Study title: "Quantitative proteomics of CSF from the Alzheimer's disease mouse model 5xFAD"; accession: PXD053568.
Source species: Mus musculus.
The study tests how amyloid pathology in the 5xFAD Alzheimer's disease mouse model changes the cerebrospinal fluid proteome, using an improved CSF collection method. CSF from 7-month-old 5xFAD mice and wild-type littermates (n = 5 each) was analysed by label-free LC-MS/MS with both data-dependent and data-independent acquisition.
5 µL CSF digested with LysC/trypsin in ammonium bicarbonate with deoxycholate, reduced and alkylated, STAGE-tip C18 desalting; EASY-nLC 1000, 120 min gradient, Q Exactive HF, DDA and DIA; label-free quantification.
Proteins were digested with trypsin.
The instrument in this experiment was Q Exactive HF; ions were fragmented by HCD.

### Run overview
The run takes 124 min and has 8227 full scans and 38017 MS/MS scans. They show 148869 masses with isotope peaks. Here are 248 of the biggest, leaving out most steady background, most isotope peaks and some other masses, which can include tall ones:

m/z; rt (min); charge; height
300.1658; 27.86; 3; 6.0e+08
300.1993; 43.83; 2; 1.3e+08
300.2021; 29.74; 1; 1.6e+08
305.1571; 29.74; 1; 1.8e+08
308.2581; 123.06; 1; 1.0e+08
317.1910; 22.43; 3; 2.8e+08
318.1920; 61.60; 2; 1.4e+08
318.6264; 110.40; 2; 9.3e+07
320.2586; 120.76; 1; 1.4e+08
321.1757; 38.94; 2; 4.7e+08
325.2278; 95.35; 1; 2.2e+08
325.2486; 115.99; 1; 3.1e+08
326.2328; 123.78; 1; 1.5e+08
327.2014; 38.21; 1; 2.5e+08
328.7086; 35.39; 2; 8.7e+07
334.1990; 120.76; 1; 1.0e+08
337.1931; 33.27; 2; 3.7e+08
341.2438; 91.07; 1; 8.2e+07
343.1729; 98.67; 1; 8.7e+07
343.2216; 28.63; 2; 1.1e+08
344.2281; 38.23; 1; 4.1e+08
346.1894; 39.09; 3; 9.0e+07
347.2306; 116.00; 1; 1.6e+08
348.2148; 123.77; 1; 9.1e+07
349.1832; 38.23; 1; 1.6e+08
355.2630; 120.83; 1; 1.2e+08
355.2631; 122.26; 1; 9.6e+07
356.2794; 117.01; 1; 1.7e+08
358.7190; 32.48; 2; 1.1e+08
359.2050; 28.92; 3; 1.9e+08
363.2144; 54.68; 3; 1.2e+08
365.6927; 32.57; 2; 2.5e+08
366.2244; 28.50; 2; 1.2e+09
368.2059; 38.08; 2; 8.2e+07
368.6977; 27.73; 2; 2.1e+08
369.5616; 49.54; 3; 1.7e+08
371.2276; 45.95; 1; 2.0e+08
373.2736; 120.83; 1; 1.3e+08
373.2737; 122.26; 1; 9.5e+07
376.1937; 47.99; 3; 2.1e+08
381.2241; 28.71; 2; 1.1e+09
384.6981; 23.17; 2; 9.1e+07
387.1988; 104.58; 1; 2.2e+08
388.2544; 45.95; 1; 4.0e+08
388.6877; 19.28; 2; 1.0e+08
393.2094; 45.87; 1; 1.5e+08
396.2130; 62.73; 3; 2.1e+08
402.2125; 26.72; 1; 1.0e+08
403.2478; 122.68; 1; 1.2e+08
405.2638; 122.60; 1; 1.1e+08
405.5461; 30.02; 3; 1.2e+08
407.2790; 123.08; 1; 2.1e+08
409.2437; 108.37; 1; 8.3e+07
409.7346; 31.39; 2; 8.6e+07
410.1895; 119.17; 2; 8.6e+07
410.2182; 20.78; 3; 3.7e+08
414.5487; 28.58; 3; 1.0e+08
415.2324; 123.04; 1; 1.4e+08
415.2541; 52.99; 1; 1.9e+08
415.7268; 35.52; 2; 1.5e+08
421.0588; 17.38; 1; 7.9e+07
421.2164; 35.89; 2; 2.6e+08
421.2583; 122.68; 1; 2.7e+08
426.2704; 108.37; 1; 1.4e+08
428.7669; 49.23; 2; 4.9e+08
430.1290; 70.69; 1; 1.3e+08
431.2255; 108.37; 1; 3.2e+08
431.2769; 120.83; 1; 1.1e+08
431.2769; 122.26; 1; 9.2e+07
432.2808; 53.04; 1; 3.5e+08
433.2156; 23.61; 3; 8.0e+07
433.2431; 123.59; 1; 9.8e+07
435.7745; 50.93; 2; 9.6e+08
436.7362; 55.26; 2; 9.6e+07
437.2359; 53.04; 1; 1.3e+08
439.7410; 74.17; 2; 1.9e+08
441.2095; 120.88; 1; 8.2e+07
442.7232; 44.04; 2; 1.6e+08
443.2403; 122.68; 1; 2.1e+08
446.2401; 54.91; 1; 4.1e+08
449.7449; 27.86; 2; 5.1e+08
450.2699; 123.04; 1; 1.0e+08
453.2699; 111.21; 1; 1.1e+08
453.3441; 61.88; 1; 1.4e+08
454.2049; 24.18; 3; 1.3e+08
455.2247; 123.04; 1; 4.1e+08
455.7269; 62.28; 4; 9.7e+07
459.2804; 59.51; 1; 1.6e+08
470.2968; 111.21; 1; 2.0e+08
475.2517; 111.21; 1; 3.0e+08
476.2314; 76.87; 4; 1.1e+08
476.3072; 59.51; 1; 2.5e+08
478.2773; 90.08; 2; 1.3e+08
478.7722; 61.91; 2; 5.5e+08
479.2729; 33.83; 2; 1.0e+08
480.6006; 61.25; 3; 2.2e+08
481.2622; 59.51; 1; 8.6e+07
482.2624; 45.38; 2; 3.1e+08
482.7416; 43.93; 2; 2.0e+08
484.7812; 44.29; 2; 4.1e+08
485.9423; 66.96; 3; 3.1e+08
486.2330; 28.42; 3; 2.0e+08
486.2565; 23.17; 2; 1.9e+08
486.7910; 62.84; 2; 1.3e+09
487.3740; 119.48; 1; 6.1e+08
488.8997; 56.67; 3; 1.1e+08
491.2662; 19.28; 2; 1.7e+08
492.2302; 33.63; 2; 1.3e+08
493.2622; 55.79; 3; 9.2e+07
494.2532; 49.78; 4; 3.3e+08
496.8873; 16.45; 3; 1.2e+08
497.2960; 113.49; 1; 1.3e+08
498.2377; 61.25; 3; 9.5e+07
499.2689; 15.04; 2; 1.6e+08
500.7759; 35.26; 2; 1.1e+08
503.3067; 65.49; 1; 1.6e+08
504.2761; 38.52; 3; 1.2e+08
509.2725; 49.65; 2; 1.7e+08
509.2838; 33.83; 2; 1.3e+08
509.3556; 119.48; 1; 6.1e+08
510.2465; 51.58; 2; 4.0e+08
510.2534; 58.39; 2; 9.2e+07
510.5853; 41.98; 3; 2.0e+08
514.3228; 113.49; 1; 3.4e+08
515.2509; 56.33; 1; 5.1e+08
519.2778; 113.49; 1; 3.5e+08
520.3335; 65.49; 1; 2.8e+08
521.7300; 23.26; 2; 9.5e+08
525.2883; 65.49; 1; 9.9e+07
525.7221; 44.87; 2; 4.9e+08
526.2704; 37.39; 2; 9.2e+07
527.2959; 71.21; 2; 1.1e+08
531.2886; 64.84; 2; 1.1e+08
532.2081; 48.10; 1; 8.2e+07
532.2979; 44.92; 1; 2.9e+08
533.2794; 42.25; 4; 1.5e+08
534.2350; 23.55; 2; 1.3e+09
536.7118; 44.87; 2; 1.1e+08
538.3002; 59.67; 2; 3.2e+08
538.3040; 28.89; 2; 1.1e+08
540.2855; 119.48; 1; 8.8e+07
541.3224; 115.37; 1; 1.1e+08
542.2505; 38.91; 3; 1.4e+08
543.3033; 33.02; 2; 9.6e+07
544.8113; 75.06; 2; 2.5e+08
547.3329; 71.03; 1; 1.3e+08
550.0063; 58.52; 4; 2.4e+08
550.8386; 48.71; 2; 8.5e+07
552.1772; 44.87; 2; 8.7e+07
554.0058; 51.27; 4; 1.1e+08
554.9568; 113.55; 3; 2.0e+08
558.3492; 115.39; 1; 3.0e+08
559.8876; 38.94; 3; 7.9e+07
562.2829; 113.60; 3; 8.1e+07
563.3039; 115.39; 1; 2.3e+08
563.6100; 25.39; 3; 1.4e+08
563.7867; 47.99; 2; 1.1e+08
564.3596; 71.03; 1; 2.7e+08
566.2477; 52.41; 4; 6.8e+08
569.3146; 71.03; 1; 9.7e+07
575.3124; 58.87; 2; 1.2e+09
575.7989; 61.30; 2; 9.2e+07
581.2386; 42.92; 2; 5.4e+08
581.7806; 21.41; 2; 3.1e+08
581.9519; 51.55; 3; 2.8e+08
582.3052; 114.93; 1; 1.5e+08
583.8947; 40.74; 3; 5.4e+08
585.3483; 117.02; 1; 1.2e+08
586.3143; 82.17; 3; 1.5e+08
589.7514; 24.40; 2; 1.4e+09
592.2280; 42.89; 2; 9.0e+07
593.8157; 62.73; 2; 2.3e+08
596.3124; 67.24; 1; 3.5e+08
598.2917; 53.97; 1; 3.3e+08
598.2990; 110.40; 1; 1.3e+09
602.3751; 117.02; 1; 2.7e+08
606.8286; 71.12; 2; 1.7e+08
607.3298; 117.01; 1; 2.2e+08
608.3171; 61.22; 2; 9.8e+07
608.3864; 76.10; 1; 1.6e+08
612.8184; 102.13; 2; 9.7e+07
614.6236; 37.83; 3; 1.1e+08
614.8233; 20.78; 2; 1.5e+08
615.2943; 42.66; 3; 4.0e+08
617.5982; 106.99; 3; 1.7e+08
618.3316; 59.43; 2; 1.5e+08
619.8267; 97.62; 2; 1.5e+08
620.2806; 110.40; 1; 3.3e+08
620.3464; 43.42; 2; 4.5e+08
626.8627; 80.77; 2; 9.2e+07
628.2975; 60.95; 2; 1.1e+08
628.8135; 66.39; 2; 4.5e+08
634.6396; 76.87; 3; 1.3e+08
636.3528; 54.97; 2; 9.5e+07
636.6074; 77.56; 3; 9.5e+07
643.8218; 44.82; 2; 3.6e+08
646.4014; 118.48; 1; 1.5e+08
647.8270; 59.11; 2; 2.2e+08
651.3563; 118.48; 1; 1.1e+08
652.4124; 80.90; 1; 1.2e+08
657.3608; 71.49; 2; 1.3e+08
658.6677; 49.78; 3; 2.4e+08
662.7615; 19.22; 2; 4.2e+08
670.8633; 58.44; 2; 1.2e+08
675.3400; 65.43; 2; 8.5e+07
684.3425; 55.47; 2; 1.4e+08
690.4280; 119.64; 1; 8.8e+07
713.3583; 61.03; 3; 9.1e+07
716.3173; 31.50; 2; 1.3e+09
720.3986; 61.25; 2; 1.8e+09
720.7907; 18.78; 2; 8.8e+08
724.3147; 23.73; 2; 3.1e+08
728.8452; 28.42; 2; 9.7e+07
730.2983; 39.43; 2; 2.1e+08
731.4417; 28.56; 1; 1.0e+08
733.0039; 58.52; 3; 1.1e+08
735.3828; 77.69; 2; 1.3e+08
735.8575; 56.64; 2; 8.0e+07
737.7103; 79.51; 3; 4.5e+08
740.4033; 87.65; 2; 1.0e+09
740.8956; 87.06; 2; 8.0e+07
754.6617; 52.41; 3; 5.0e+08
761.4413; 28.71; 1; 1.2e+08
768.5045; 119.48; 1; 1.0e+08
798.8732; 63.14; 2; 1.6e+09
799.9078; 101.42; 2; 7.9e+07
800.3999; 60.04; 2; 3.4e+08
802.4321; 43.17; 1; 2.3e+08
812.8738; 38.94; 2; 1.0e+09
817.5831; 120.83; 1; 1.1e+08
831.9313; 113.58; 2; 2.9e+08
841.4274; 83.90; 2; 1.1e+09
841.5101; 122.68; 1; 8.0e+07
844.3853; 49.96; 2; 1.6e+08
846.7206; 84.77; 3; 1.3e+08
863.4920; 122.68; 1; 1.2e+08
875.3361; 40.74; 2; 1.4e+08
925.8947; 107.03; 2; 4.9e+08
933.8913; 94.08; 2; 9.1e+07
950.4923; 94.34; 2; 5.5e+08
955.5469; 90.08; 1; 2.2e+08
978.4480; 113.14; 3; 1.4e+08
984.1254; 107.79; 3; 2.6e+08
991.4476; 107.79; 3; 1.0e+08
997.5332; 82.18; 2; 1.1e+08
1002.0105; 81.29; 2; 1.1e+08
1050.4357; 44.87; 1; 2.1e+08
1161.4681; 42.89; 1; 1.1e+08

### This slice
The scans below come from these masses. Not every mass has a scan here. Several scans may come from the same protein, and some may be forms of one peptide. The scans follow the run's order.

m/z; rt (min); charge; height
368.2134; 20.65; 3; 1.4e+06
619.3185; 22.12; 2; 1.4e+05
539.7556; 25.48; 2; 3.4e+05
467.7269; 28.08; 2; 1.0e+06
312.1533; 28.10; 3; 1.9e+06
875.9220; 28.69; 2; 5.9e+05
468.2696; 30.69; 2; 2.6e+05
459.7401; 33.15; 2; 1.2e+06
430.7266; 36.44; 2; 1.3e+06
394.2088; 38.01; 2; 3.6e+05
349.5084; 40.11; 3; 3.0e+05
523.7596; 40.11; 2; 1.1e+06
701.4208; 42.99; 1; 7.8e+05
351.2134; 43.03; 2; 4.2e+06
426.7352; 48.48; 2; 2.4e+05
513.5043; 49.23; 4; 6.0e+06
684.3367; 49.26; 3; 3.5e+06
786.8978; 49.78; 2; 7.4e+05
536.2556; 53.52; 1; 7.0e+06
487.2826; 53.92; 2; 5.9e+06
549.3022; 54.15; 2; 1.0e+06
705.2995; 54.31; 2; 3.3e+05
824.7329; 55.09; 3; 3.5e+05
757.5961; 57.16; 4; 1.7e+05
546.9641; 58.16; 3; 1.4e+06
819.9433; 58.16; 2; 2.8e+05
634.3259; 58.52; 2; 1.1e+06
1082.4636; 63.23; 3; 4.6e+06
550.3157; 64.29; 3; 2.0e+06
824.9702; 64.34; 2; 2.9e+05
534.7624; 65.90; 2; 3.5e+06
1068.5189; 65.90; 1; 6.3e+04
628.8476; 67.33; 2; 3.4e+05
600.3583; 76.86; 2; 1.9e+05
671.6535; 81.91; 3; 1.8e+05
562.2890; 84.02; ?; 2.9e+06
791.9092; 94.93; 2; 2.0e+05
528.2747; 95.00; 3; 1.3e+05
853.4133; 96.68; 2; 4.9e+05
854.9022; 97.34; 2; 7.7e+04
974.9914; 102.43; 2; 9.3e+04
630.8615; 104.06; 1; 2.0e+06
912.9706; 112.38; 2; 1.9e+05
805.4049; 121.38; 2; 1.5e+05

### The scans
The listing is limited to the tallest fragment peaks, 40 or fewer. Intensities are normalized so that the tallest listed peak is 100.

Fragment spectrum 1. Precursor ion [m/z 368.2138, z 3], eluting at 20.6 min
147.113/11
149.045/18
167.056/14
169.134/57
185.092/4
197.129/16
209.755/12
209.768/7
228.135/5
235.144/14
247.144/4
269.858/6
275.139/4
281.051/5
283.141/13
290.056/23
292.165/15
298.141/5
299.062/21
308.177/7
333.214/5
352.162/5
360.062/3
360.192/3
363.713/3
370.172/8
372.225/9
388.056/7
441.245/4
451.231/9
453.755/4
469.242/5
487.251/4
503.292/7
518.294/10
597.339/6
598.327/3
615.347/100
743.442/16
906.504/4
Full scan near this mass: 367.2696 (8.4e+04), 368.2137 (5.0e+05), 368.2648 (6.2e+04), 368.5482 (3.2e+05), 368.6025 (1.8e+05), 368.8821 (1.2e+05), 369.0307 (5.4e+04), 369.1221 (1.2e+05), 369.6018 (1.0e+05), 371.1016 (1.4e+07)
Putative IDs: {"PVYKPGQSVK": "almost certain"}
Source protein: Murinoglobulin-1 (Mug1, P28665) (or a close relative)
Identified fragments: 147.113 -> y1; 169.134 -> a2; 197.129 -> b2; 283.141 -> internal PGQ; 292.165 -> internal YK; 308.177 -> y6(2+); 333.214 -> y3; 360.192 -> b3; 363.713 -> y7-NH3(2+); 370.172 -> internal PGQS; 372.225 -> y7(2+); 453.755 -> y8(2+); 469.242 -> internal PGQSV; 503.292 -> y9(2+); 518.294 -> y5; 597.339 -> y6-H2O; 615.347 -> y6; 743.442 -> y7; 906.504 -> y8

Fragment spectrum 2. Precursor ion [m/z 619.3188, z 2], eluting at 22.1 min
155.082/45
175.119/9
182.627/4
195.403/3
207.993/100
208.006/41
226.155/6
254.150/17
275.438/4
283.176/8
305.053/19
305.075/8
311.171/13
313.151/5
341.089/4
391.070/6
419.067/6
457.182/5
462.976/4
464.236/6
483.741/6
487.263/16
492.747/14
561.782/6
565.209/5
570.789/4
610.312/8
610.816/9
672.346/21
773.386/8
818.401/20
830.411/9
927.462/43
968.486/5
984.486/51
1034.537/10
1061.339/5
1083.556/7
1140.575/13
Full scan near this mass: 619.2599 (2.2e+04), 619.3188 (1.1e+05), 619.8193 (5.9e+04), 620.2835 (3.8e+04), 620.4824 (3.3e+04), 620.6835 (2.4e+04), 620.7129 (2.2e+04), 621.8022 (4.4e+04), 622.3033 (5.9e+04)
Putative IDs: {"PGVGPGTGQPTNR": "almost certain"}
Source protein: Chondroitin sulfate proteoglycan 5 (Cspg5, Q71M36)
Identified fragments: 155.082 -> b2; 175.119 -> y1; 226.155 -> a3; 254.150 -> b3; 283.176 -> a4; 311.171 -> b4; 313.151 -> internal PTN; 464.236 -> y9(2+); 483.741 -> y10-H2O(2+); 487.263 -> y4; 492.747 -> y10(2+); 561.782 -> y12-H2O(2+); 570.789 -> y12(2+); 610.312 -> parent-H2O(2+); 610.816 -> parent-H2O(2+) iso1; 672.346 -> y6; 773.386 -> y7; 830.411 -> y8; 927.462 -> y9; 984.486 -> y10; 1083.556 -> y11; 1140.575 -> y12

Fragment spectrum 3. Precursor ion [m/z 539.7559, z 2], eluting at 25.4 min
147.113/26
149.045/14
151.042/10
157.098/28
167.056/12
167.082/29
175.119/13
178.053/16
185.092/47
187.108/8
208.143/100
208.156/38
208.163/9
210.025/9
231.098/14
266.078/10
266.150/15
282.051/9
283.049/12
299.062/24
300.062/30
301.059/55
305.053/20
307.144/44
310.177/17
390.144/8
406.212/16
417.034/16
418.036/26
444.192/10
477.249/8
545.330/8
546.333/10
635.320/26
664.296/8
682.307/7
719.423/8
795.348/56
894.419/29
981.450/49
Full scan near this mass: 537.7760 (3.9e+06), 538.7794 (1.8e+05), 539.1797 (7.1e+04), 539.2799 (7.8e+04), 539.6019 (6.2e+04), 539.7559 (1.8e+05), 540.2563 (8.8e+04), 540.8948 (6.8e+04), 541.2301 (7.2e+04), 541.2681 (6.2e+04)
Putative IDs: {"PSVC[Carbamidomethyl]GTAVC[Carbamidomethyl]K": "almost certain"}
Source protein: Vitamin K-dependent protein S (Pros1, Q08761)
Identified fragments: 147.113 -> y1; 157.098 -> a2; 167.082 -> b2-H2O; 185.092 -> b2; 187.108 -> internal SV; 266.150 -> b3-H2O; 307.144 -> y2; 390.144 -> internal C[Carbamidomethyl]GTA; 406.212 -> y3; 444.192 -> b4; 477.249 -> y4; 635.320 -> y6; 795.348 -> y7; 894.419 -> y8; 981.450 -> y9

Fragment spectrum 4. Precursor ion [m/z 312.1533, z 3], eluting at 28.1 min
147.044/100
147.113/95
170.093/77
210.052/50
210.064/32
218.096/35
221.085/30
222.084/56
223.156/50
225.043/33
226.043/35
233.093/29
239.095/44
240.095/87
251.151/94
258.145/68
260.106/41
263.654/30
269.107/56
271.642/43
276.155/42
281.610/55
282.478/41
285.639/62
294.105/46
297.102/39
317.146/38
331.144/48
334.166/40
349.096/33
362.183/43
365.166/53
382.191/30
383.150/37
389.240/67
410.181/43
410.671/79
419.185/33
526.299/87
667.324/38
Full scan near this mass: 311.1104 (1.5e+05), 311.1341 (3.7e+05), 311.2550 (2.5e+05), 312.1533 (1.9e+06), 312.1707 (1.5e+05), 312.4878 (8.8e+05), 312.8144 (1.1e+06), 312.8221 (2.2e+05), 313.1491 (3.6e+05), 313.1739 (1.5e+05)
Putative IDs: {"YNMHLEK": "almost certain"}
Source protein: Murinoglobulin-1 (Mug1, P28665) (or a close relative)
Identified fragments: 147.113 -> y1; 258.145 -> y2-H2O; 260.106 -> b2-H2O; 263.654 -> y4(2+); 276.155 -> y2; 382.191 -> internal MHL; 383.150 -> internal NMH; 389.240 -> y3; 526.299 -> y4

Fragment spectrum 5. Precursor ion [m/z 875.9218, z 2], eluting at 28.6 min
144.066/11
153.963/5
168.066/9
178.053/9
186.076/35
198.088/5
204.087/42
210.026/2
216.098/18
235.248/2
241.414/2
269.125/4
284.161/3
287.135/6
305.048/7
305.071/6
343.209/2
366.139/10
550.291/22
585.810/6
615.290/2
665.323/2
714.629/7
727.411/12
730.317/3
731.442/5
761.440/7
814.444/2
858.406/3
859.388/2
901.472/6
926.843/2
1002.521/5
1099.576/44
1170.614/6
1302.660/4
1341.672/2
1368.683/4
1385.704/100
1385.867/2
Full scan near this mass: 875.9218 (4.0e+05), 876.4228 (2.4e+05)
Putative IDs: {"NTAPTSSPSVTAPR plus O-linked sugar of composition HexNAc1Hex1 (+365.132 Da), site not determined": "highly likely"}
Source protein: Fetuin-B (Fetub, Q9QXC1)
Identified fragments: 144.066 -> HexNAc fragment oxonium; 168.066 -> HexNAc-2H2O oxonium; 186.076 -> HexNAc-H2O oxonium; 198.088 -> b2-H2O; 204.087 -> HexNAc oxonium; 216.098 -> b2; 269.125 -> b3-H2O; 284.161 -> internal PSV; 287.135 -> b3; 343.209 -> y3; 366.139 -> HexHexNAc oxonium; 550.291 -> y11(2+); 585.810 -> y12(2+); 727.411 -> y7; 814.444 -> y8; 901.472 -> y9; 1002.521 -> y10; 1099.576 -> y11; 1170.614 -> y12; 1385.704 -> Y0

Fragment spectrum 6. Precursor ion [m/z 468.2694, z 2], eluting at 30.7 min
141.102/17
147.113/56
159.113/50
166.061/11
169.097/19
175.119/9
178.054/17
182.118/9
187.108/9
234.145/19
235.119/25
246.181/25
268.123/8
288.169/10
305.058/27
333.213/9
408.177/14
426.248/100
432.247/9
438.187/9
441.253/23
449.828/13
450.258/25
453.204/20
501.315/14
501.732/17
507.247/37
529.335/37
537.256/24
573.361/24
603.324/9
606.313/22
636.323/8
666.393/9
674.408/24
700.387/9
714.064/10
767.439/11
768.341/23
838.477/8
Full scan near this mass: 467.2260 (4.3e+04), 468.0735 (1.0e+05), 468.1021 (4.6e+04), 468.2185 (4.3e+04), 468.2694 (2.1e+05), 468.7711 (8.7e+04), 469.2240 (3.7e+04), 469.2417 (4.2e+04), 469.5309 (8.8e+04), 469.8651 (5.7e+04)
Putative IDs: {"PATHPVVSK": "almost certain"}
Source protein: Murinoglobulin-1 (Mug1, P28665)
Identified fragments: 141.102 -> a2; 147.113 -> y1; 169.097 -> b2; 234.145 -> y2; 333.213 -> y3; 529.335 -> y5; 603.324 -> b6; 666.393 -> y6; 767.439 -> y7; 838.477 -> y8

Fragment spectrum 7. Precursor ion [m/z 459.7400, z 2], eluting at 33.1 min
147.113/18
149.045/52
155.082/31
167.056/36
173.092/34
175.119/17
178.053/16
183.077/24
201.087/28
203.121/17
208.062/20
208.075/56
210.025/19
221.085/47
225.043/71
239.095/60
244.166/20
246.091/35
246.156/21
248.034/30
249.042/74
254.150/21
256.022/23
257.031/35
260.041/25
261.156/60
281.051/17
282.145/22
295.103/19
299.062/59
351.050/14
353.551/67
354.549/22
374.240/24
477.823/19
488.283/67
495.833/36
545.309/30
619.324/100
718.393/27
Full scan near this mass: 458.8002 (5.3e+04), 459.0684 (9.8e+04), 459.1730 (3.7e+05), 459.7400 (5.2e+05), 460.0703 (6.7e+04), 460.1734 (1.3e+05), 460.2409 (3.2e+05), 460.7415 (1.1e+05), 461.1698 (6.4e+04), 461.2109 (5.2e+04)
Putative IDs: {"EAVMNINK": "almost certain"}
Source protein: Vitamin K-dependent protein S (Pros1, Q08761)
Identified fragments: 147.113 -> y1; 173.092 -> a2; 183.077 -> b2-H2O; 201.087 -> b2; 261.156 -> y2; 282.145 -> b3-H2O; 374.240 -> y3; 488.283 -> y4; 619.324 -> y5; 718.393 -> y6

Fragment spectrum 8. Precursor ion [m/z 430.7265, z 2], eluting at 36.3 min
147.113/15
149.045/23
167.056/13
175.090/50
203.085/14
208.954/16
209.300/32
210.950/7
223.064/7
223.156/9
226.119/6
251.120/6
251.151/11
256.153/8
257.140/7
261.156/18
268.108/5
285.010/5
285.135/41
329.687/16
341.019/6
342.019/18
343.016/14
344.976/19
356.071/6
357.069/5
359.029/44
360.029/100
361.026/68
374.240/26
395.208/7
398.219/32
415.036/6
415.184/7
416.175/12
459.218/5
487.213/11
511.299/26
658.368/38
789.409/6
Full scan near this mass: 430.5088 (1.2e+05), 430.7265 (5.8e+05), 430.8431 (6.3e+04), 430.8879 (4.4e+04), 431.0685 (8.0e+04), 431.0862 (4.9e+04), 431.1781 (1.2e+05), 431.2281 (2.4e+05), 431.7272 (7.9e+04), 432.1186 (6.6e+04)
Putative IDs: {"AMFHINK": "almost certain"}
Source protein: Fetuin-B (Fetub, Q9QXC1)
Identified fragments: 147.113 -> y1; 175.090 -> a2; 203.085 -> b2; 256.153 -> y4(2+); 261.156 -> y2; 329.687 -> y5(2+); 374.240 -> y3; 395.208 -> y6(2+); 398.219 -> internal FHI; 416.175 -> internal MFH; 459.218 -> a4; 487.213 -> b4; 511.299 -> y4; 658.368 -> y5; 789.409 -> y6

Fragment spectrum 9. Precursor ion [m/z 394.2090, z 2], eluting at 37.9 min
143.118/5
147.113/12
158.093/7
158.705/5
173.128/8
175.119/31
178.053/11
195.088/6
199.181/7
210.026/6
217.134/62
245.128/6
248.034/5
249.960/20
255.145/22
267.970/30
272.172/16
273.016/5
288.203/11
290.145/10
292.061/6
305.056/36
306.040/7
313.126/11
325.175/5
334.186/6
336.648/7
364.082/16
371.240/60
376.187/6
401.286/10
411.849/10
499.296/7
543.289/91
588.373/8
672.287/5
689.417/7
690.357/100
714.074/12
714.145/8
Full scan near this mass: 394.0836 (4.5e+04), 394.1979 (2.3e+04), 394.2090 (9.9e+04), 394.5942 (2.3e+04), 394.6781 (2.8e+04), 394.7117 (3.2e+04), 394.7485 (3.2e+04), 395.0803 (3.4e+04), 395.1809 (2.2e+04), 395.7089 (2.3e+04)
Putative IDs: {"PFGDVPR": "almost certain"}
Source protein: Glypican-4 (Gpc4, P51655) (or a close relative)
Identified fragments: 158.093 -> y1-NH3; 175.119 -> y1; 217.134 -> a2; 245.128 -> b2; 255.145 -> y2-NH3; 272.172 -> y2; 371.240 -> y3; 543.289 -> y5; 690.357 -> y6

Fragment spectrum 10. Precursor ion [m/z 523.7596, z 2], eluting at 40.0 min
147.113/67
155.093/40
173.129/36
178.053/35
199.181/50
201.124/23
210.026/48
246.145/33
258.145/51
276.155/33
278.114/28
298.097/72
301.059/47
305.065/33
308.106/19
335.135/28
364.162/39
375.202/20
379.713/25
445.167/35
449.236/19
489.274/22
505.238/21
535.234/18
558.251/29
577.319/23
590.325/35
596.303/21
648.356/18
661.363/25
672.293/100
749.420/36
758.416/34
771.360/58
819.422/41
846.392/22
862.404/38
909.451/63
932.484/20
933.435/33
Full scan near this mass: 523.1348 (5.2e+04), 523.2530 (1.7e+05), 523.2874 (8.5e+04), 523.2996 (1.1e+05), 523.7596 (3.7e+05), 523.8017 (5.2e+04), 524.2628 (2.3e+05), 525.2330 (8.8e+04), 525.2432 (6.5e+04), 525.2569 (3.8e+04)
Putative IDs: {"HC[Carbamidomethyl]FLNVEK": "almost certain"}
Source protein: Vitamin K-dependent protein S (Pros1, Q08761)
Identified fragments: 147.113 -> y1; 258.145 -> y2-H2O; 276.155 -> y2; 298.097 -> b2; 375.202 -> internal FLN; 445.167 -> b3; 535.234 -> internal C[Carbamidomethyl]FLN; 558.251 -> b4; 672.293 -> b5; 749.420 -> y6; 771.360 -> b6; 909.451 -> y7

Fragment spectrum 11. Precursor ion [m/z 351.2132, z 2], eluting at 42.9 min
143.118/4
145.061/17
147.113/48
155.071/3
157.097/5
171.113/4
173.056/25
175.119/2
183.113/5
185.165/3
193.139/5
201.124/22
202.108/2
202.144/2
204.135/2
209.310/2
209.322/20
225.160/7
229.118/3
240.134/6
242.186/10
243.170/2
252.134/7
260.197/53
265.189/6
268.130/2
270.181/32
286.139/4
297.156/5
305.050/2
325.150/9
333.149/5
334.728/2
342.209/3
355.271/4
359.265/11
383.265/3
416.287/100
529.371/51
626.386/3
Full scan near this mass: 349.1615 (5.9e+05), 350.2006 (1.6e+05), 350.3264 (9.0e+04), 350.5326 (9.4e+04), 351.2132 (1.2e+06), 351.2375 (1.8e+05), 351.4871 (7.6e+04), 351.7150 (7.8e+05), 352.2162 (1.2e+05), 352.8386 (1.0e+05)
Putative IDs: {"GDLGVLK": "almost certain"}
Source protein: Murinoglobulin-1 (Mug1, P28665) (or a close relative)
Identified fragments: 143.118 -> internal LG-CO; 145.061 -> a2; 147.113 -> y1; 157.097 -> internal GV; 171.113 -> internal LG; 173.056 -> b2; 201.124 -> internal DL-CO; 229.118 -> internal DL; 242.186 -> y2-H2O; 243.170 -> y2-NH3; 260.197 -> y2; 265.189 -> y5(2+); 268.130 -> b3-H2O; 270.181 -> internal LGV; 286.139 -> b3; 325.150 -> b4-H2O; 342.209 -> parent-H2O(2+); 359.265 -> y3; 383.265 -> internal LGVL; 416.287 -> y4; 529.371 -> y5; 626.386 -> y6-H2O

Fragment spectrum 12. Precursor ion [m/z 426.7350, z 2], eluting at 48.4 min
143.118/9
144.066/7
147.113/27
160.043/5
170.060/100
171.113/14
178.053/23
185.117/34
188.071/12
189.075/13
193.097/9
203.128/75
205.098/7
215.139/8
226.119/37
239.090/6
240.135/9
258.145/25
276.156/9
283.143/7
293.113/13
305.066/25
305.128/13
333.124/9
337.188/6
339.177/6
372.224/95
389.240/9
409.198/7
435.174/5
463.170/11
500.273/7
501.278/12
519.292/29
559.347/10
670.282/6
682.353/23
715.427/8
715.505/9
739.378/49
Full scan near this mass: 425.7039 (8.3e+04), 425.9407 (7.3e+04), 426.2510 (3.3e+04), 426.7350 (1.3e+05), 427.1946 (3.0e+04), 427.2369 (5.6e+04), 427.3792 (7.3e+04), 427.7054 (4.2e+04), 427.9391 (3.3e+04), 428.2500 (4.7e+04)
Putative IDs: {"LGYFPQK": "almost certain"}
Source protein: Cannabinoid receptor 1 (Cnr1, P47746)
Identified fragments: 143.118 -> a2; 147.113 -> y1; 171.113 -> b2; 258.145 -> y2-NH3; 372.224 -> y3; 519.292 -> y4; 682.353 -> y5; 739.378 -> y6

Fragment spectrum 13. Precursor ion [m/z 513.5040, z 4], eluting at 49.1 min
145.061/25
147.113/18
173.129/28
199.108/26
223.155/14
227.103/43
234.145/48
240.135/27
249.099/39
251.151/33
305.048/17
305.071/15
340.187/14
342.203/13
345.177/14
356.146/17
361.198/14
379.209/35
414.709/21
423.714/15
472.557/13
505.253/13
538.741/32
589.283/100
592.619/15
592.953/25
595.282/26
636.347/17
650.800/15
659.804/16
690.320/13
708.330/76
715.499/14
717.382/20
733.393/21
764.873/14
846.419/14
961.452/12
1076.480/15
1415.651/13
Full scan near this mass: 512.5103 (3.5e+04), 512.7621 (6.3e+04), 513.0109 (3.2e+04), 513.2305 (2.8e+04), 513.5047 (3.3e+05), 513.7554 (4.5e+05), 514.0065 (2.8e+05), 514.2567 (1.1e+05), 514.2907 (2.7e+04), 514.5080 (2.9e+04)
Putative IDs: {"GSIQHLPELDDEKPEESK": "almost certain"}
Source protein: Fetuin-B (Fetub, Q9QXC1)
Identified fragments: 145.061 -> b2; 147.113 -> y1; 199.108 -> internal PE-CO; 223.155 -> internal HL-CO; 227.103 -> internal PE; 234.145 -> y2; 240.135 -> b3-H2O; 251.151 -> internal HL; 340.187 -> internal LPE; 345.177 -> y3-H2O; 356.146 -> internal PEE; 379.209 -> internal IQH; 414.709 -> y7-H2O(2+); 423.714 -> y7(2+); 472.557 -> y12(3+); 505.253 -> b5-H2O; 538.741 -> y9(2+); 589.283 -> y5; 595.282 -> y10(2+); 636.347 -> b6; 650.800 -> y11-H2O(2+); 659.804 -> y11(2+); 708.330 -> y12(2+); 717.382 -> y6; 733.393 -> b7; 764.873 -> y13(2+); 846.419 -> y7; 961.452 -> y8; 1076.480 -> y9; 1415.651 -> y12

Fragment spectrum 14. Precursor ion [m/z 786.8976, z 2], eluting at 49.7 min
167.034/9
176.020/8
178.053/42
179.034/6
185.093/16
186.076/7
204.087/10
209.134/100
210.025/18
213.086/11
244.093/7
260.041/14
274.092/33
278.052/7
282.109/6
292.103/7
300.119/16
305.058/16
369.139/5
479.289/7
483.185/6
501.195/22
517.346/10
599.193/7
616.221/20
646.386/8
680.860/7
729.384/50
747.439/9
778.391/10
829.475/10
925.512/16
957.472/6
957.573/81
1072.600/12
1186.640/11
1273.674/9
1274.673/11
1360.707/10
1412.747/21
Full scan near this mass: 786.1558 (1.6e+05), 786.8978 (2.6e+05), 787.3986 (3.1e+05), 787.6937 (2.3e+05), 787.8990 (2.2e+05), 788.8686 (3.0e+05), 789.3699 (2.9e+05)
Putative IDs: {"DPSSNDPLTETIRK": "almost certain"}
Source protein: Murinoglobulin-1 (Mug1, P28665)
Identified fragments: 185.093 -> a2; 213.086 -> b2; 282.109 -> b3-H2O; 300.119 -> b3; 369.139 -> b4-H2O; 479.289 -> y8(2+); 483.185 -> b5-H2O; 501.195 -> b5; 517.346 -> y4; 599.193 -> b6-NH3; 616.221 -> b6; 646.386 -> y5; 680.860 -> y12(2+); 729.384 -> y13(2+); 747.439 -> y6; 778.391 -> parent-NH3(2+); 957.573 -> y8; 1072.600 -> y9; 1186.640 -> y10; 1273.674 -> y11; 1274.673 -> y11 iso1; 1360.707 -> y12

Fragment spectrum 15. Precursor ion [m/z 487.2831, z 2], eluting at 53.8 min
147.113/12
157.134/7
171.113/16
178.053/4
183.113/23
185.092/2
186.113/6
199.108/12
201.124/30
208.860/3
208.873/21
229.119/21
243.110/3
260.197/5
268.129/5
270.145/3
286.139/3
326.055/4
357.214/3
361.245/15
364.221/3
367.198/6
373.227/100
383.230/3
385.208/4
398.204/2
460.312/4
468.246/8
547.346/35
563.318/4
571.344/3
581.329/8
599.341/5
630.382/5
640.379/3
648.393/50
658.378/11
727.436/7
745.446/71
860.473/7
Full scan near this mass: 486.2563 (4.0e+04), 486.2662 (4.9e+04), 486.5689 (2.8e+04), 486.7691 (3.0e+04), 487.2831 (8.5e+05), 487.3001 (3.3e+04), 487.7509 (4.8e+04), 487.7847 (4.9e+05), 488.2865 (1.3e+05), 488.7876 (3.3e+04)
Putative IDs: {"LDPTSVTLK": "highly likely"}
Source protein: Lysosomal alpha-mannosidase (Man2b1, O09159)
Identified fragments: 147.113 -> y1; 171.113 -> internal PT-CO; 199.108 -> internal PT; 201.124 -> a2; 229.119 -> b2; 260.197 -> y2; 268.129 -> internal PTS-H2O; 286.139 -> internal PTS; 361.245 -> y3; 364.221 -> y7-H2O(2+); 373.227 -> y7(2+); 385.208 -> internal PTSV; 460.312 -> y4; 547.346 -> y5; 599.341 -> internal PTSVTL; 630.382 -> y6-H2O; 648.393 -> y6; 727.436 -> y7-H2O; 745.446 -> y7; 860.473 -> y8

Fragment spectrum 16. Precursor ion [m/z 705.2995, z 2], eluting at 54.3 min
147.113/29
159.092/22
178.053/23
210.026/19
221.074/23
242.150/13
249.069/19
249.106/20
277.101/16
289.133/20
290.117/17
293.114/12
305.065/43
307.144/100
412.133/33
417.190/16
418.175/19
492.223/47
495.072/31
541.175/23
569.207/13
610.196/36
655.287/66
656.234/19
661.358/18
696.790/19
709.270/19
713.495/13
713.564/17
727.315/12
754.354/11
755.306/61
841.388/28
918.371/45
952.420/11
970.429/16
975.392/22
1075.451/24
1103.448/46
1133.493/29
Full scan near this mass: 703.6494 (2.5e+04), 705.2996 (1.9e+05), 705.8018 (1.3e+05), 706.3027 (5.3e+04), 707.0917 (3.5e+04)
Putative IDs: unidentified

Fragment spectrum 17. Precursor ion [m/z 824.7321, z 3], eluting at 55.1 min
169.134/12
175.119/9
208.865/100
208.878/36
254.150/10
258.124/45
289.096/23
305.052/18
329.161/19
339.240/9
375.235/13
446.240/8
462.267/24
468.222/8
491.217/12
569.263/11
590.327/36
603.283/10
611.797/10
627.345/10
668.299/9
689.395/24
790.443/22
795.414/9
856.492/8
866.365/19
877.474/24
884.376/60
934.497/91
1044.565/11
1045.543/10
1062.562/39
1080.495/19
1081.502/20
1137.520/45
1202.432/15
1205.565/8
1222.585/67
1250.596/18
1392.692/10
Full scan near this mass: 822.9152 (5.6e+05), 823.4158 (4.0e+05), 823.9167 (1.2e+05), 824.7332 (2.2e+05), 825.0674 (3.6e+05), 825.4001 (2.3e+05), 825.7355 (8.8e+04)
Putative IDs: {"SLQHSDSEPVGIC[Carbamidomethyl]QGSTVQSSLR": "almost certain"}
Source protein: Fetuin-B (Fetub, Q9QXC1)
Identified fragments: 175.119 -> y1; 254.150 -> internal PVG; 289.096 -> internal C[Carbamidomethyl]Q; 375.235 -> y3; 462.267 -> y4; 491.217 -> b9(2+); 569.263 -> b11(2+); 590.327 -> y5; 603.283 -> y11-NH3(2+); 611.797 -> y11(2+); 668.299 -> b6; 689.395 -> y6; 790.443 -> y7; 866.365 -> b8-H2O; 877.474 -> y8; 884.376 -> b8; 934.497 -> y9; 1062.562 -> y10; 1080.495 -> b10; 1081.502 -> b10 iso1; 1137.520 -> b11; 1205.565 -> y11-NH3; 1222.585 -> y11; 1250.596 -> b12; 1392.692 -> y13

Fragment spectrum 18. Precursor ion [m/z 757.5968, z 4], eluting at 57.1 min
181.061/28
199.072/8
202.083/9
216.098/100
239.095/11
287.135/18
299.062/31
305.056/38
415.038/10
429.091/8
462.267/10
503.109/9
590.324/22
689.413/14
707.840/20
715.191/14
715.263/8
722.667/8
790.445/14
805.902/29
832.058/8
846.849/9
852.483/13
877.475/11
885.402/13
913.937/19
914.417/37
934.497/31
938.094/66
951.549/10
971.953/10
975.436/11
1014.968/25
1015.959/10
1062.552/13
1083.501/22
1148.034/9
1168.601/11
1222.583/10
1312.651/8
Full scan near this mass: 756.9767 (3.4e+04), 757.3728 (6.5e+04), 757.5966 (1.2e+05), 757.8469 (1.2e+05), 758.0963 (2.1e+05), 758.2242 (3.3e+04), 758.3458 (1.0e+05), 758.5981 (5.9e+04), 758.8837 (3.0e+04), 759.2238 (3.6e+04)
Putative IDs: no confident match

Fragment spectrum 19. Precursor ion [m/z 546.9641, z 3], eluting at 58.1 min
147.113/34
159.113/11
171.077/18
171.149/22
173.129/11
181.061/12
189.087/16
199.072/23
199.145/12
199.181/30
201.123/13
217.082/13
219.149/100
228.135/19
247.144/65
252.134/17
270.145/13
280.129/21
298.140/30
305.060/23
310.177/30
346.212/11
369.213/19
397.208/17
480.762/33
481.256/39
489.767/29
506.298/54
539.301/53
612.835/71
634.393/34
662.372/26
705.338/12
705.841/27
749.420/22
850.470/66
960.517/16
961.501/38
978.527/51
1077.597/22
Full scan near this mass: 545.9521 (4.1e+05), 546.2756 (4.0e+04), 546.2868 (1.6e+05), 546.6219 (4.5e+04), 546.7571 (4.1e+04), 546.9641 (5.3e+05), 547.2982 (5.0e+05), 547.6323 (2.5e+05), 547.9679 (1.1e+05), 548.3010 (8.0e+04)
Putative IDs: {"ESVVFVQTDKPVYK": "almost certain"}
Source protein: Murinoglobulin-1 (Mug1, P28665) (or a close relative)
Identified fragments: 147.113 -> y1; 171.149 -> internal VV-CO; 189.087 -> a2; 199.072 -> b2-H2O; 199.145 -> internal VV; 217.082 -> b2; 219.149 -> internal VF-CO; 228.135 -> internal VQ; 247.144 -> internal VF; 298.140 -> b3-H2O; 310.177 -> y2; 346.212 -> internal VVF; 397.208 -> b4-H2O; 480.762 -> y8-H2O(2+); 481.256 -> y8-NH3(2+); 489.767 -> y8(2+); 506.298 -> y4; 539.301 -> y9(2+); 612.835 -> y10(2+); 634.393 -> y5; 662.372 -> y11(2+); 749.420 -> y6; 850.470 -> y7; 960.517 -> y8-H2O; 961.501 -> y8-NH3; 978.527 -> y8; 1077.597 -> y9

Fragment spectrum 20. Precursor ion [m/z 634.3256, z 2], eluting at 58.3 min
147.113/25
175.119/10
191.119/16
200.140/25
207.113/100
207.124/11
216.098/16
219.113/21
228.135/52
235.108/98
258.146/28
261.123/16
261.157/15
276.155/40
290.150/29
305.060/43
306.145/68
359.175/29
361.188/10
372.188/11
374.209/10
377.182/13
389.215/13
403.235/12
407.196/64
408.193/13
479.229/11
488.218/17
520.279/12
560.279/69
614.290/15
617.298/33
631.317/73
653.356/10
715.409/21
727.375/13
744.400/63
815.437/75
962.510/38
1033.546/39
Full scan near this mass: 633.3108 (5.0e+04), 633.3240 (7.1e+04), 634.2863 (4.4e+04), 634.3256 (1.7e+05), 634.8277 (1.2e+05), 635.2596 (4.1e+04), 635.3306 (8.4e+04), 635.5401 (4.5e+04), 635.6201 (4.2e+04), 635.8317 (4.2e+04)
Putative IDs: {"AYAFALAGNQNK": "almost certain"}
Source protein: Murinoglobulin-1 (Mug1, P28665)
Identified fragments: 147.113 -> y1; 191.119 -> internal AF-CO; 207.113 -> a2; 219.113 -> internal AF; 235.108 -> b2; 261.157 -> y2; 290.150 -> internal AFA; 306.145 -> b3; 372.188 -> y3-NH3; 389.215 -> y3; 403.235 -> internal AFAL; 560.279 -> y5; 614.290 -> y6-NH3; 631.317 -> y6; 727.375 -> y7-NH3; 744.400 -> y7; 815.437 -> y8; 962.510 -> y9; 1033.546 -> y10

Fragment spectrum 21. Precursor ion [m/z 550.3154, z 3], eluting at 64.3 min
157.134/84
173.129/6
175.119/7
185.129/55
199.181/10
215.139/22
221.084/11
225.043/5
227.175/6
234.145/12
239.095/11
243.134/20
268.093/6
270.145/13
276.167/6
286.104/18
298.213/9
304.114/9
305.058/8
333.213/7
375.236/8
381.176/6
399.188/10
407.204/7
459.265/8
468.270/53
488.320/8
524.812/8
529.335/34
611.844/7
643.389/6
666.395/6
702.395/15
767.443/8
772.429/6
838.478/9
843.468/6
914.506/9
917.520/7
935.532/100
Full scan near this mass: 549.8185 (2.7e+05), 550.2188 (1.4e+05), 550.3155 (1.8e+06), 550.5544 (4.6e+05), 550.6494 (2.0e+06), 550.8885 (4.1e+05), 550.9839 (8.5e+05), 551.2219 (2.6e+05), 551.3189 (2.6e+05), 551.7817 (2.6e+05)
Relative to scan 6, this peptide measures about 713.40 Da heavier. Recurring here: that scan's y2, y3, y5, y6, y7 and y8.
Putative IDs: {"ALLESSLPATHPVVSK": "almost certain"}
Source protein: Murinoglobulin-1 (Mug1, P28665)
Identified fragments: 157.134 -> a2; 185.129 -> b2; 199.181 -> internal LL-CO; 215.139 -> internal LE-CO; 227.175 -> internal LL; 234.145 -> y2; 243.134 -> internal LE; 270.145 -> internal PAT; 286.104 -> internal ESS-H2O; 298.213 -> b3; 304.114 -> internal ESS; 333.213 -> y3; 407.204 -> internal PATH; 459.265 -> y9-H2O(2+); 468.270 -> y9(2+); 524.812 -> y10(2+); 529.335 -> y5; 611.844 -> y12(2+); 666.395 -> y6; 767.443 -> y7; 838.478 -> y8; 917.520 -> y9-H2O; 935.532 -> y9

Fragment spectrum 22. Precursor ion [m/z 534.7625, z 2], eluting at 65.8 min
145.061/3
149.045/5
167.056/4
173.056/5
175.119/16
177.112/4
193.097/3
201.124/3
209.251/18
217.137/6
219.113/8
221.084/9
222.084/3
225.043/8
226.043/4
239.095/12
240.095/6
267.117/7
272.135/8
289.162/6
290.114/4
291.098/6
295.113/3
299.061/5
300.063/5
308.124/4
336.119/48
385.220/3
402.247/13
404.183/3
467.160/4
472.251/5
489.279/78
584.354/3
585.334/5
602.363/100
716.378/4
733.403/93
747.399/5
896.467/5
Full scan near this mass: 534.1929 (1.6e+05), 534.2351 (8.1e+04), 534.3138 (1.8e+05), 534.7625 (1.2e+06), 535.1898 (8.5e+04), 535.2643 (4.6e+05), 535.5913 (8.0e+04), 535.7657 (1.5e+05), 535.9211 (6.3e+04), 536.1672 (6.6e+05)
Putative IDs: {"DGYMLSLNR": "almost certain"}
Source protein: Fetuin-B (Fetub, Q9QXC1)
Identified fragments: 145.061 -> a2; 173.056 -> b2; 175.119 -> y1; 201.124 -> internal LS; 267.117 -> internal YM-CO; 272.135 -> y2-NH3; 289.162 -> y2; 295.113 -> internal YM; 308.124 -> a3; 336.119 -> b3; 385.220 -> y3-NH3; 402.247 -> y3; 467.160 -> b4; 472.251 -> y4-NH3; 489.279 -> y4; 584.354 -> y5-H2O; 585.334 -> y5-NH3; 602.363 -> y5; 716.378 -> y6-NH3; 733.403 -> y6; 896.467 -> y7

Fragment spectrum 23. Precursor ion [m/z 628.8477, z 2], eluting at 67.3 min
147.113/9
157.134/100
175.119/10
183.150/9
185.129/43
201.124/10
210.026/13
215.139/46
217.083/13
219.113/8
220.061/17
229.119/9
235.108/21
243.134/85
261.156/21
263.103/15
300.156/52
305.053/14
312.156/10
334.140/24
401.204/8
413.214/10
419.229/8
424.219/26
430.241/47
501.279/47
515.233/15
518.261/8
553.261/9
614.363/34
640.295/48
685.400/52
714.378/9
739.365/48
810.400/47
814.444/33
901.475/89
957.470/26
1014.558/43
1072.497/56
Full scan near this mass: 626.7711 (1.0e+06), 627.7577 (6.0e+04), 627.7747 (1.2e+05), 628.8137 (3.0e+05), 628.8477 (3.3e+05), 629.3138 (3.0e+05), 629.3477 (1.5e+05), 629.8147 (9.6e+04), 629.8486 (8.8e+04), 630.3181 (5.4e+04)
Putative IDs: {"LEISEALAPGTR": "almost certain"}
Source protein: Protocadherin gamma-C3 (Pcdhgc3, Q91XX1)
Identified fragments: 175.119 -> y1; 201.124 -> internal IS; 215.139 -> a2; 217.083 -> internal SE; 243.134 -> b2; 401.204 -> internal ISEA; 413.214 -> y4-NH3; 430.241 -> y4; 501.279 -> y5; 614.363 -> y6; 685.400 -> y7; 814.444 -> y8; 901.475 -> y9; 1014.558 -> y10
Probably mixed in: ALDFAVSEYNK [z=2] - 147.113 -> y1; 185.129 -> b2; 261.156 -> y2; 300.156 -> b3; 424.219 -> y3; 518.261 -> b5; 553.261 -> y4; 640.295 -> y5; 739.365 -> y6; 810.400 -> y7; 957.470 -> y8; 1072.497 -> y9

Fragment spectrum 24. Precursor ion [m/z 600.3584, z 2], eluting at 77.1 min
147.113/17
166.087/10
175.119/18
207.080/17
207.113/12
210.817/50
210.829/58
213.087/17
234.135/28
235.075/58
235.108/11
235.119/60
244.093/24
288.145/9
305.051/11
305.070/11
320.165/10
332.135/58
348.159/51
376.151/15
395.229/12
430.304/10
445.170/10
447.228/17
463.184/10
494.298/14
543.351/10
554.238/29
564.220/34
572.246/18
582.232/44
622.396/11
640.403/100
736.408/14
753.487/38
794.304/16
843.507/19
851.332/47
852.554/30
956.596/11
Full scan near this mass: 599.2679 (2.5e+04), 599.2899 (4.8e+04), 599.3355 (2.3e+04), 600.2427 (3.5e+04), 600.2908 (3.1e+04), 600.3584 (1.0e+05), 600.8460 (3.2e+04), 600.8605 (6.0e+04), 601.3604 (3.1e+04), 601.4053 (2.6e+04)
Putative IDs: {"M[Oxidation]SLVLPPTVVK": "almost certain"}
Source protein: Murinoglobulin-1 (Mug1, P28665) (or a close relative)
Identified fragments: 147.113 -> y1; 207.080 -> a2; 235.075 -> b2; 320.165 -> a3; 348.159 -> b3; 395.229 -> internal PPTV; 447.228 -> b4; 494.298 -> internal PPTVV; 543.351 -> y5; 622.396 -> y6-H2O; 640.403 -> y6; 736.408 -> b7-H2O; 753.487 -> y7; 852.554 -> y8

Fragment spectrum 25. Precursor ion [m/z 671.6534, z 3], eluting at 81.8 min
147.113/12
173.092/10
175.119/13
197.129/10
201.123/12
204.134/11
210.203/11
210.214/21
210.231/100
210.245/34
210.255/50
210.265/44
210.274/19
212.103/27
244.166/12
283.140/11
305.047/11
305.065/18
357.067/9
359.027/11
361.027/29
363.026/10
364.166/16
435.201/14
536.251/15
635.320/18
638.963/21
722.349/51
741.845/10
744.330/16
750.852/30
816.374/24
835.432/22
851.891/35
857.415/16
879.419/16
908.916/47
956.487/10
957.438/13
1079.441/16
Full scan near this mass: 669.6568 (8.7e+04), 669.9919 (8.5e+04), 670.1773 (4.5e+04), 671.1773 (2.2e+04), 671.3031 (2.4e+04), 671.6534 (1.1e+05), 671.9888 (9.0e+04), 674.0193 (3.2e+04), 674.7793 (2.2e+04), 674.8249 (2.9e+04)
Putative IDs: {"VPNAMSVNDEVLSVTAC[Carbamidomethyl]GK and a sodium ion in place of a proton (+21.982 Da), position not fixed by the fragments": "highly likely"}
Source protein: Murinoglobulin-1 (Mug1, P28665)
Identified fragments: 147.113 -> y1; 197.129 -> b2; 204.134 -> y2; 283.140 -> internal PNA; 364.166 -> y3; 435.201 -> y4; 536.251 -> y5; 635.320 -> y6; 722.349 -> y7; 741.845 -> y14-H2O(2+); 750.852 -> y14(2+); 816.374 -> y15(2+); 835.432 -> y8; 851.891 -> y16(2+); 908.916 -> y17(2+); 957.438 -> y18(2+); 1079.441 -> b10

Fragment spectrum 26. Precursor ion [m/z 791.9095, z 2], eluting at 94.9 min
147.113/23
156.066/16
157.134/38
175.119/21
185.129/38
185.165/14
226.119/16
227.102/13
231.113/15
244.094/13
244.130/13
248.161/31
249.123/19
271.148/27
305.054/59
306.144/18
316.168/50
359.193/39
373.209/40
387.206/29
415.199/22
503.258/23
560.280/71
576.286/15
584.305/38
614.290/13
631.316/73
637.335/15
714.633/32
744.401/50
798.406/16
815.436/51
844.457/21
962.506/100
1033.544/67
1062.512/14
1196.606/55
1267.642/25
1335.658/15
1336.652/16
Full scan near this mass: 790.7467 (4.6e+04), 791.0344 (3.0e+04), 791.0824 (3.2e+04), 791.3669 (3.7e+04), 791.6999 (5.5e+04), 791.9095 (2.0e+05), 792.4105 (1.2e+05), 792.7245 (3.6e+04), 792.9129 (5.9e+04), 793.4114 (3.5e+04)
Compared with scan 20, this peptide measures about 315.17 Da heavier. Recurring here: scan 20's y1, y5, y6, y7, y8, y9 and y10.
Putative IDs: {"ALMAYAFALAGNQNK": "almost certain"}
Source protein: Murinoglobulin-1 (Mug1, P28665)
Identified fragments: 147.113 -> y1; 157.134 -> a2; 185.129 -> b2; 244.130 -> y2-NH3; 306.144 -> internal AYA; 316.168 -> b3; 387.206 -> b4; 503.258 -> y4; 560.280 -> y5; 614.290 -> y6-NH3; 631.316 -> y6; 744.401 -> y7; 798.406 -> y8-NH3; 815.436 -> y8; 962.506 -> y9; 1033.544 -> y10; 1196.606 -> y11; 1267.642 -> y12

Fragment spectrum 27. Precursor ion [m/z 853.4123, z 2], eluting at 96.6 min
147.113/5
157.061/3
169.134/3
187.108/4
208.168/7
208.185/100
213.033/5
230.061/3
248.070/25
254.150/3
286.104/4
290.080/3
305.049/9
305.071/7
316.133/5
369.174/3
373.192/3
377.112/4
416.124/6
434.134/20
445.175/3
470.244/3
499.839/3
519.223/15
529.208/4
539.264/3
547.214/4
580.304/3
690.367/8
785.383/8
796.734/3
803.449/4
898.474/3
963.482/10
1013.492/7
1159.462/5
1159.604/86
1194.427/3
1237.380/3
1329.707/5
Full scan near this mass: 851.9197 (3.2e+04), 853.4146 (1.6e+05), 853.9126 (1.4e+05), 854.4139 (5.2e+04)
Putative IDs: {"SC[Carbamidomethyl]EGIPVC[Carbamidomethyl]LSLDLDK": "almost certain"}
Source protein: Vitamin K-dependent protein S (Pros1, Q08761)
Identified fragments: 147.113 -> y1; 230.061 -> b2-H2O; 248.070 -> b2; 290.080 -> internal C[Carbamidomethyl]E; 373.192 -> internal VC[Carbamidomethyl]L; 377.112 -> b3; 416.124 -> b4-H2O; 434.134 -> b4; 470.244 -> internal IPVC[Carbamidomethyl]; 519.223 -> a5; 529.208 -> b5-H2O; 547.214 -> b5; 580.304 -> y10(2+); 690.367 -> y6; 803.449 -> y7; 963.482 -> y8; 1159.604 -> y10; 1329.707 -> y12

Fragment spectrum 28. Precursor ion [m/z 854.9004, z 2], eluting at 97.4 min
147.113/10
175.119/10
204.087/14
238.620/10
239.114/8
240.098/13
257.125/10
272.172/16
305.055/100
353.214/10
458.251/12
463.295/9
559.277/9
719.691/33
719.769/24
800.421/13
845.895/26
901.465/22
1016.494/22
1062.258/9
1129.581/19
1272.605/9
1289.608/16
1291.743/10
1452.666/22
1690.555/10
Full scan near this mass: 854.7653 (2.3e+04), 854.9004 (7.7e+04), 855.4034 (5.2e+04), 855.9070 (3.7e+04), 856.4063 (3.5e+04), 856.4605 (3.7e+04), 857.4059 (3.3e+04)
Putative IDs: {"QQYC[Carbamidomethyl]LDTWGVWPR": "almost certain"}
Source protein: Dipeptidyl peptidase 2 (Dpp7, Q9ET22)
Identified fragments: 175.119 -> y1; 239.114 -> b2-H2O; 240.098 -> b2-NH3; 257.125 -> b2; 272.172 -> y2; 458.251 -> y3; 800.421 -> y6; 845.895 -> parent-H2O(2+); 901.465 -> y7; 1016.494 -> y8; 1129.581 -> y9; 1289.608 -> y10; 1452.666 -> y11

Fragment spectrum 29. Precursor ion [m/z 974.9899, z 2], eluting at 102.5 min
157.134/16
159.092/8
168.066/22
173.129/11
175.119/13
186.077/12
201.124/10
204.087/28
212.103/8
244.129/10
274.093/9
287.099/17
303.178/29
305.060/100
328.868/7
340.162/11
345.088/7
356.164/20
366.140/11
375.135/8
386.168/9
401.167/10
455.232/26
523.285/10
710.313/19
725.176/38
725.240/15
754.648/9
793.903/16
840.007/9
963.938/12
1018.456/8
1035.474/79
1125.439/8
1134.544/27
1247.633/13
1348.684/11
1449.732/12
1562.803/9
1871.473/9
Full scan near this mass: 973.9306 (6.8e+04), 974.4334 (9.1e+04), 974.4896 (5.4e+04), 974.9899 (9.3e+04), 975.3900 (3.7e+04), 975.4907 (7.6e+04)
Putative IDs: {"DNGVLTTLVPLDYEDQR selected as M+1": "almost certain"}
Source protein: Protocadherin gamma-C3 (Pcdhgc3, Q91XX1)
Identified fragments: 175.119 -> y1; 287.099 -> b3; 303.178 -> y2; 386.168 -> b4; 710.313 -> y5; 1018.456 -> y8-NH3; 1035.474 -> y8; 1134.544 -> y9; 1247.633 -> y10; 1348.684 -> y11; 1449.732 -> y12; 1562.803 -> y13

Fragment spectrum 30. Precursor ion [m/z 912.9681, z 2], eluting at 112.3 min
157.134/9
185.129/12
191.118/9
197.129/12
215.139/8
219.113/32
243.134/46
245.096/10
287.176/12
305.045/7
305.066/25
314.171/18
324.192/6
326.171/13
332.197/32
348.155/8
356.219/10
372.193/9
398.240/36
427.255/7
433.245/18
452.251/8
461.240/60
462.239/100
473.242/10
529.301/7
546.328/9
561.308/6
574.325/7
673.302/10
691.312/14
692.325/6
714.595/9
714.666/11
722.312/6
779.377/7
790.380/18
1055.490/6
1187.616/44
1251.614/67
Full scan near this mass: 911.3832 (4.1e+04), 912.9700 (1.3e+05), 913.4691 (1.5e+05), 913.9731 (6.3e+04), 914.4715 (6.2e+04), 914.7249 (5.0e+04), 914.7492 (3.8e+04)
Putative IDs: {"FALEIPVEFSMVPM[Oxidation]AK": "almost certain"}
Source protein: Murinoglobulin-1 (Mug1, P28665)
Identified fragments: 157.134 -> internal AL-CO; 185.129 -> internal AL; 191.118 -> a2; 197.129 -> internal PV; 215.139 -> internal LE-CO; 219.113 -> b2; 243.134 -> internal LE; 245.096 -> internal PM[Oxidation]; 314.171 -> internal ALE; 326.171 -> internal PVE; 332.197 -> b3; 348.155 -> y3-NH3; 356.219 -> internal LEI; 398.240 -> y4-CH4SO; 427.255 -> internal ALEI; 433.245 -> a4; 461.240 -> b4; 462.239 -> y4; 473.242 -> internal PVEF; 546.328 -> a5; 561.308 -> y5; 574.325 -> b5; 691.312 -> internal PVEFSM; 779.377 -> y7; 1055.490 -> y9; 1187.616 -> y11-CH4SO; 1251.614 -> y11

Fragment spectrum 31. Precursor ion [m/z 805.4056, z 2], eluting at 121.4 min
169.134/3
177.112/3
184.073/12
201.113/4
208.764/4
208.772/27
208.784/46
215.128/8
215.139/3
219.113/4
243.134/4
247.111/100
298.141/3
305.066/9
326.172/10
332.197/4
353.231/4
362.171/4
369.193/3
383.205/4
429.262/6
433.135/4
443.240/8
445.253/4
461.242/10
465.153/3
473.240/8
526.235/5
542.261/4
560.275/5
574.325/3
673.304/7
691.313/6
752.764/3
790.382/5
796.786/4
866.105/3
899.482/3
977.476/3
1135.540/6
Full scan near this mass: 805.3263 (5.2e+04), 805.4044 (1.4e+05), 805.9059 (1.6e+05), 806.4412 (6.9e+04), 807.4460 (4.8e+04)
Compared with scan 30, this peptide measures about 215.12 Da lighter. Shared peaks include scan 30's b2, b3, b4 and b5. Shifted by that mass: that scan's y4 to 247.111 (y2 here).
Putative IDs: {"FALEIPVEFSMVPM": "highly likely"}
Source protein: Murinoglobulin-1 (Mug1, P28665)
Identified fragments: 219.113 -> b2; 247.111 -> y2; 326.172 -> internal PVE; 332.197 -> b3; 461.242 -> b4; 473.240 -> internal PVEF; 560.275 -> internal PVEFS; 574.325 -> b5; 691.313 -> internal PVEFSM; 899.482 -> b8

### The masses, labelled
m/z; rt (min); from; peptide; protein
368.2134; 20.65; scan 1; PVYKPGQSVK; Mug1 (or a close relative)
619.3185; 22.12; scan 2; PGVGPGTGQPTNR; Cspg5
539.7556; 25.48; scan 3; PSVC[Carbamidomethyl]GTAVC[Carbamidomethyl]K; Pros1
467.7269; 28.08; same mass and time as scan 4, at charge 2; YNMHLEK; Mug1 (or a close relative)
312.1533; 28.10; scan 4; YNMHLEK; Mug1 (or a close relative)
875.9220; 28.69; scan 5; NTAPTSSPSVTAPR and O-linked sugar of composition HexNAc1Hex1 (+365.132 Da), position not fixed by the fragments; Fetub
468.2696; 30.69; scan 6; PATHPVVSK; Mug1
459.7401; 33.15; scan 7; EAVMNINK; Pros1
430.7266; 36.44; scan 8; AMFHINK; Fetub
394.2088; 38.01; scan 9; PFGDVPR; Gpc4 (or a close relative)
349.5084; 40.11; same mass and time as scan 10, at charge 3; HC[Carbamidomethyl]FLNVEK; Pros1
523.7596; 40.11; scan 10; HC[Carbamidomethyl]FLNVEK; Pros1
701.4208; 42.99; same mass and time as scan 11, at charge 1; GDLGVLK; Mug1 (or a close relative)
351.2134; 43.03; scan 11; GDLGVLK; Mug1 (or a close relative)
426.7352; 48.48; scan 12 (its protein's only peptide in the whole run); LGYFPQK; Cnr1 (rests on one peptide)
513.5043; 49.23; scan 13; GSIQHLPELDDEKPEESK; Fetub
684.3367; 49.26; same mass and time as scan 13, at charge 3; GSIQHLPELDDEKPEESK; Fetub
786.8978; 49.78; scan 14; DPSSNDPLTETIRK; Mug1
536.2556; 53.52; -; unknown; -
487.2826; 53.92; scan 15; LDPTSVTLK; Man2b1
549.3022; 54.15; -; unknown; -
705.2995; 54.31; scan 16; unknown; -
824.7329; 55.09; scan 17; SLQHSDSEPVGIC[Carbamidomethyl]QGSTVQSSLR; Fetub
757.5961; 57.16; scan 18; unknown; -
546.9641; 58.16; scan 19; ESVVFVQTDKPVYK; Mug1 (or a close relative)
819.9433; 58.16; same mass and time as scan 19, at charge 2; ESVVFVQTDKPVYK; Mug1 (or a close relative)
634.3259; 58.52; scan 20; AYAFALAGNQNK; Mug1
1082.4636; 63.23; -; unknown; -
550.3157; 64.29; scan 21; ALLESSLPATHPVVSK; Mug1
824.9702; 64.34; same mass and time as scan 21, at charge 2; ALLESSLPATHPVVSK; Mug1
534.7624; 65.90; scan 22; DGYMLSLNR; Fetub
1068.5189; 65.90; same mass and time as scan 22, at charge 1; DGYMLSLNR; Fetub
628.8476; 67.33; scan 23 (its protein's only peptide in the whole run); LEISEALAPGTR; Pcdhgc3 (rests on one peptide)
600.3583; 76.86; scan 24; M[Oxidation]SLVLPPTVVK; Mug1 (or a close relative)
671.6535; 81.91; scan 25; VPNAMSVNDEVLSVTAC[Carbamidomethyl]GK with a sodium ion in place of a proton (+21.982 Da) (unlocalised); Mug1
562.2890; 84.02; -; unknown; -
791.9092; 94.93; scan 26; ALMAYAFALAGNQNK; Mug1
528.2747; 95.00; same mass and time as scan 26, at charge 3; ALMAYAFALAGNQNK; Mug1
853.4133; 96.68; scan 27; SC[Carbamidomethyl]EGIPVC[Carbamidomethyl]LSLDLDK; Pros1
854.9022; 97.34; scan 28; QQYC[Carbamidomethyl]LDTWGVWPR; Dpp7
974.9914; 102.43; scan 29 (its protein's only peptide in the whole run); DNGVLTTLVPLDYEDQR selected as M+1; Pcdhgc3 (rests on one peptide)
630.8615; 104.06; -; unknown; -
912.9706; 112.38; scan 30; FALEIPVEFSMVPM[Oxidation]AK; Mug1
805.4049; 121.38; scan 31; FALEIPVEFSMVPM; Mug1

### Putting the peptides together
- Scans 1, 4, 6, 11, 14, 19, 20, 21, 24, 25, 26, 30 and 31: 13 peptides of Murinoglobulin-1 (Mug1, P28665). These scans cover residues 126-145, 235-253, 475-481, 516-531, 722-735, 933-943, 1110-1125, 1150-1164 and 1332-1338 of its 1476 residues. 5 of the peptides could also come from a close relative.
- Scans 3, 7, 10 and 27: 4 peptides of Vitamin K-dependent protein S (Pros1, Q08761). These scans cover residues 209-218, 281-295, 402-409 and 474-481 of its 675 residues.
- Scans 5, 8, 13, 17 and 22: 5 peptides of Fetuin-B (Fetub, Q9QXC1). These scans cover residues 61-69, 122-128, 225-247 and 291-322 of its 388 residues.
- Scans 23 and 29: 2 peptides of Protocadherin gamma-C3 (Pcdhgc3, Q91XX1). These scans cover residues 142-153 and 515-531 of its 934 residues.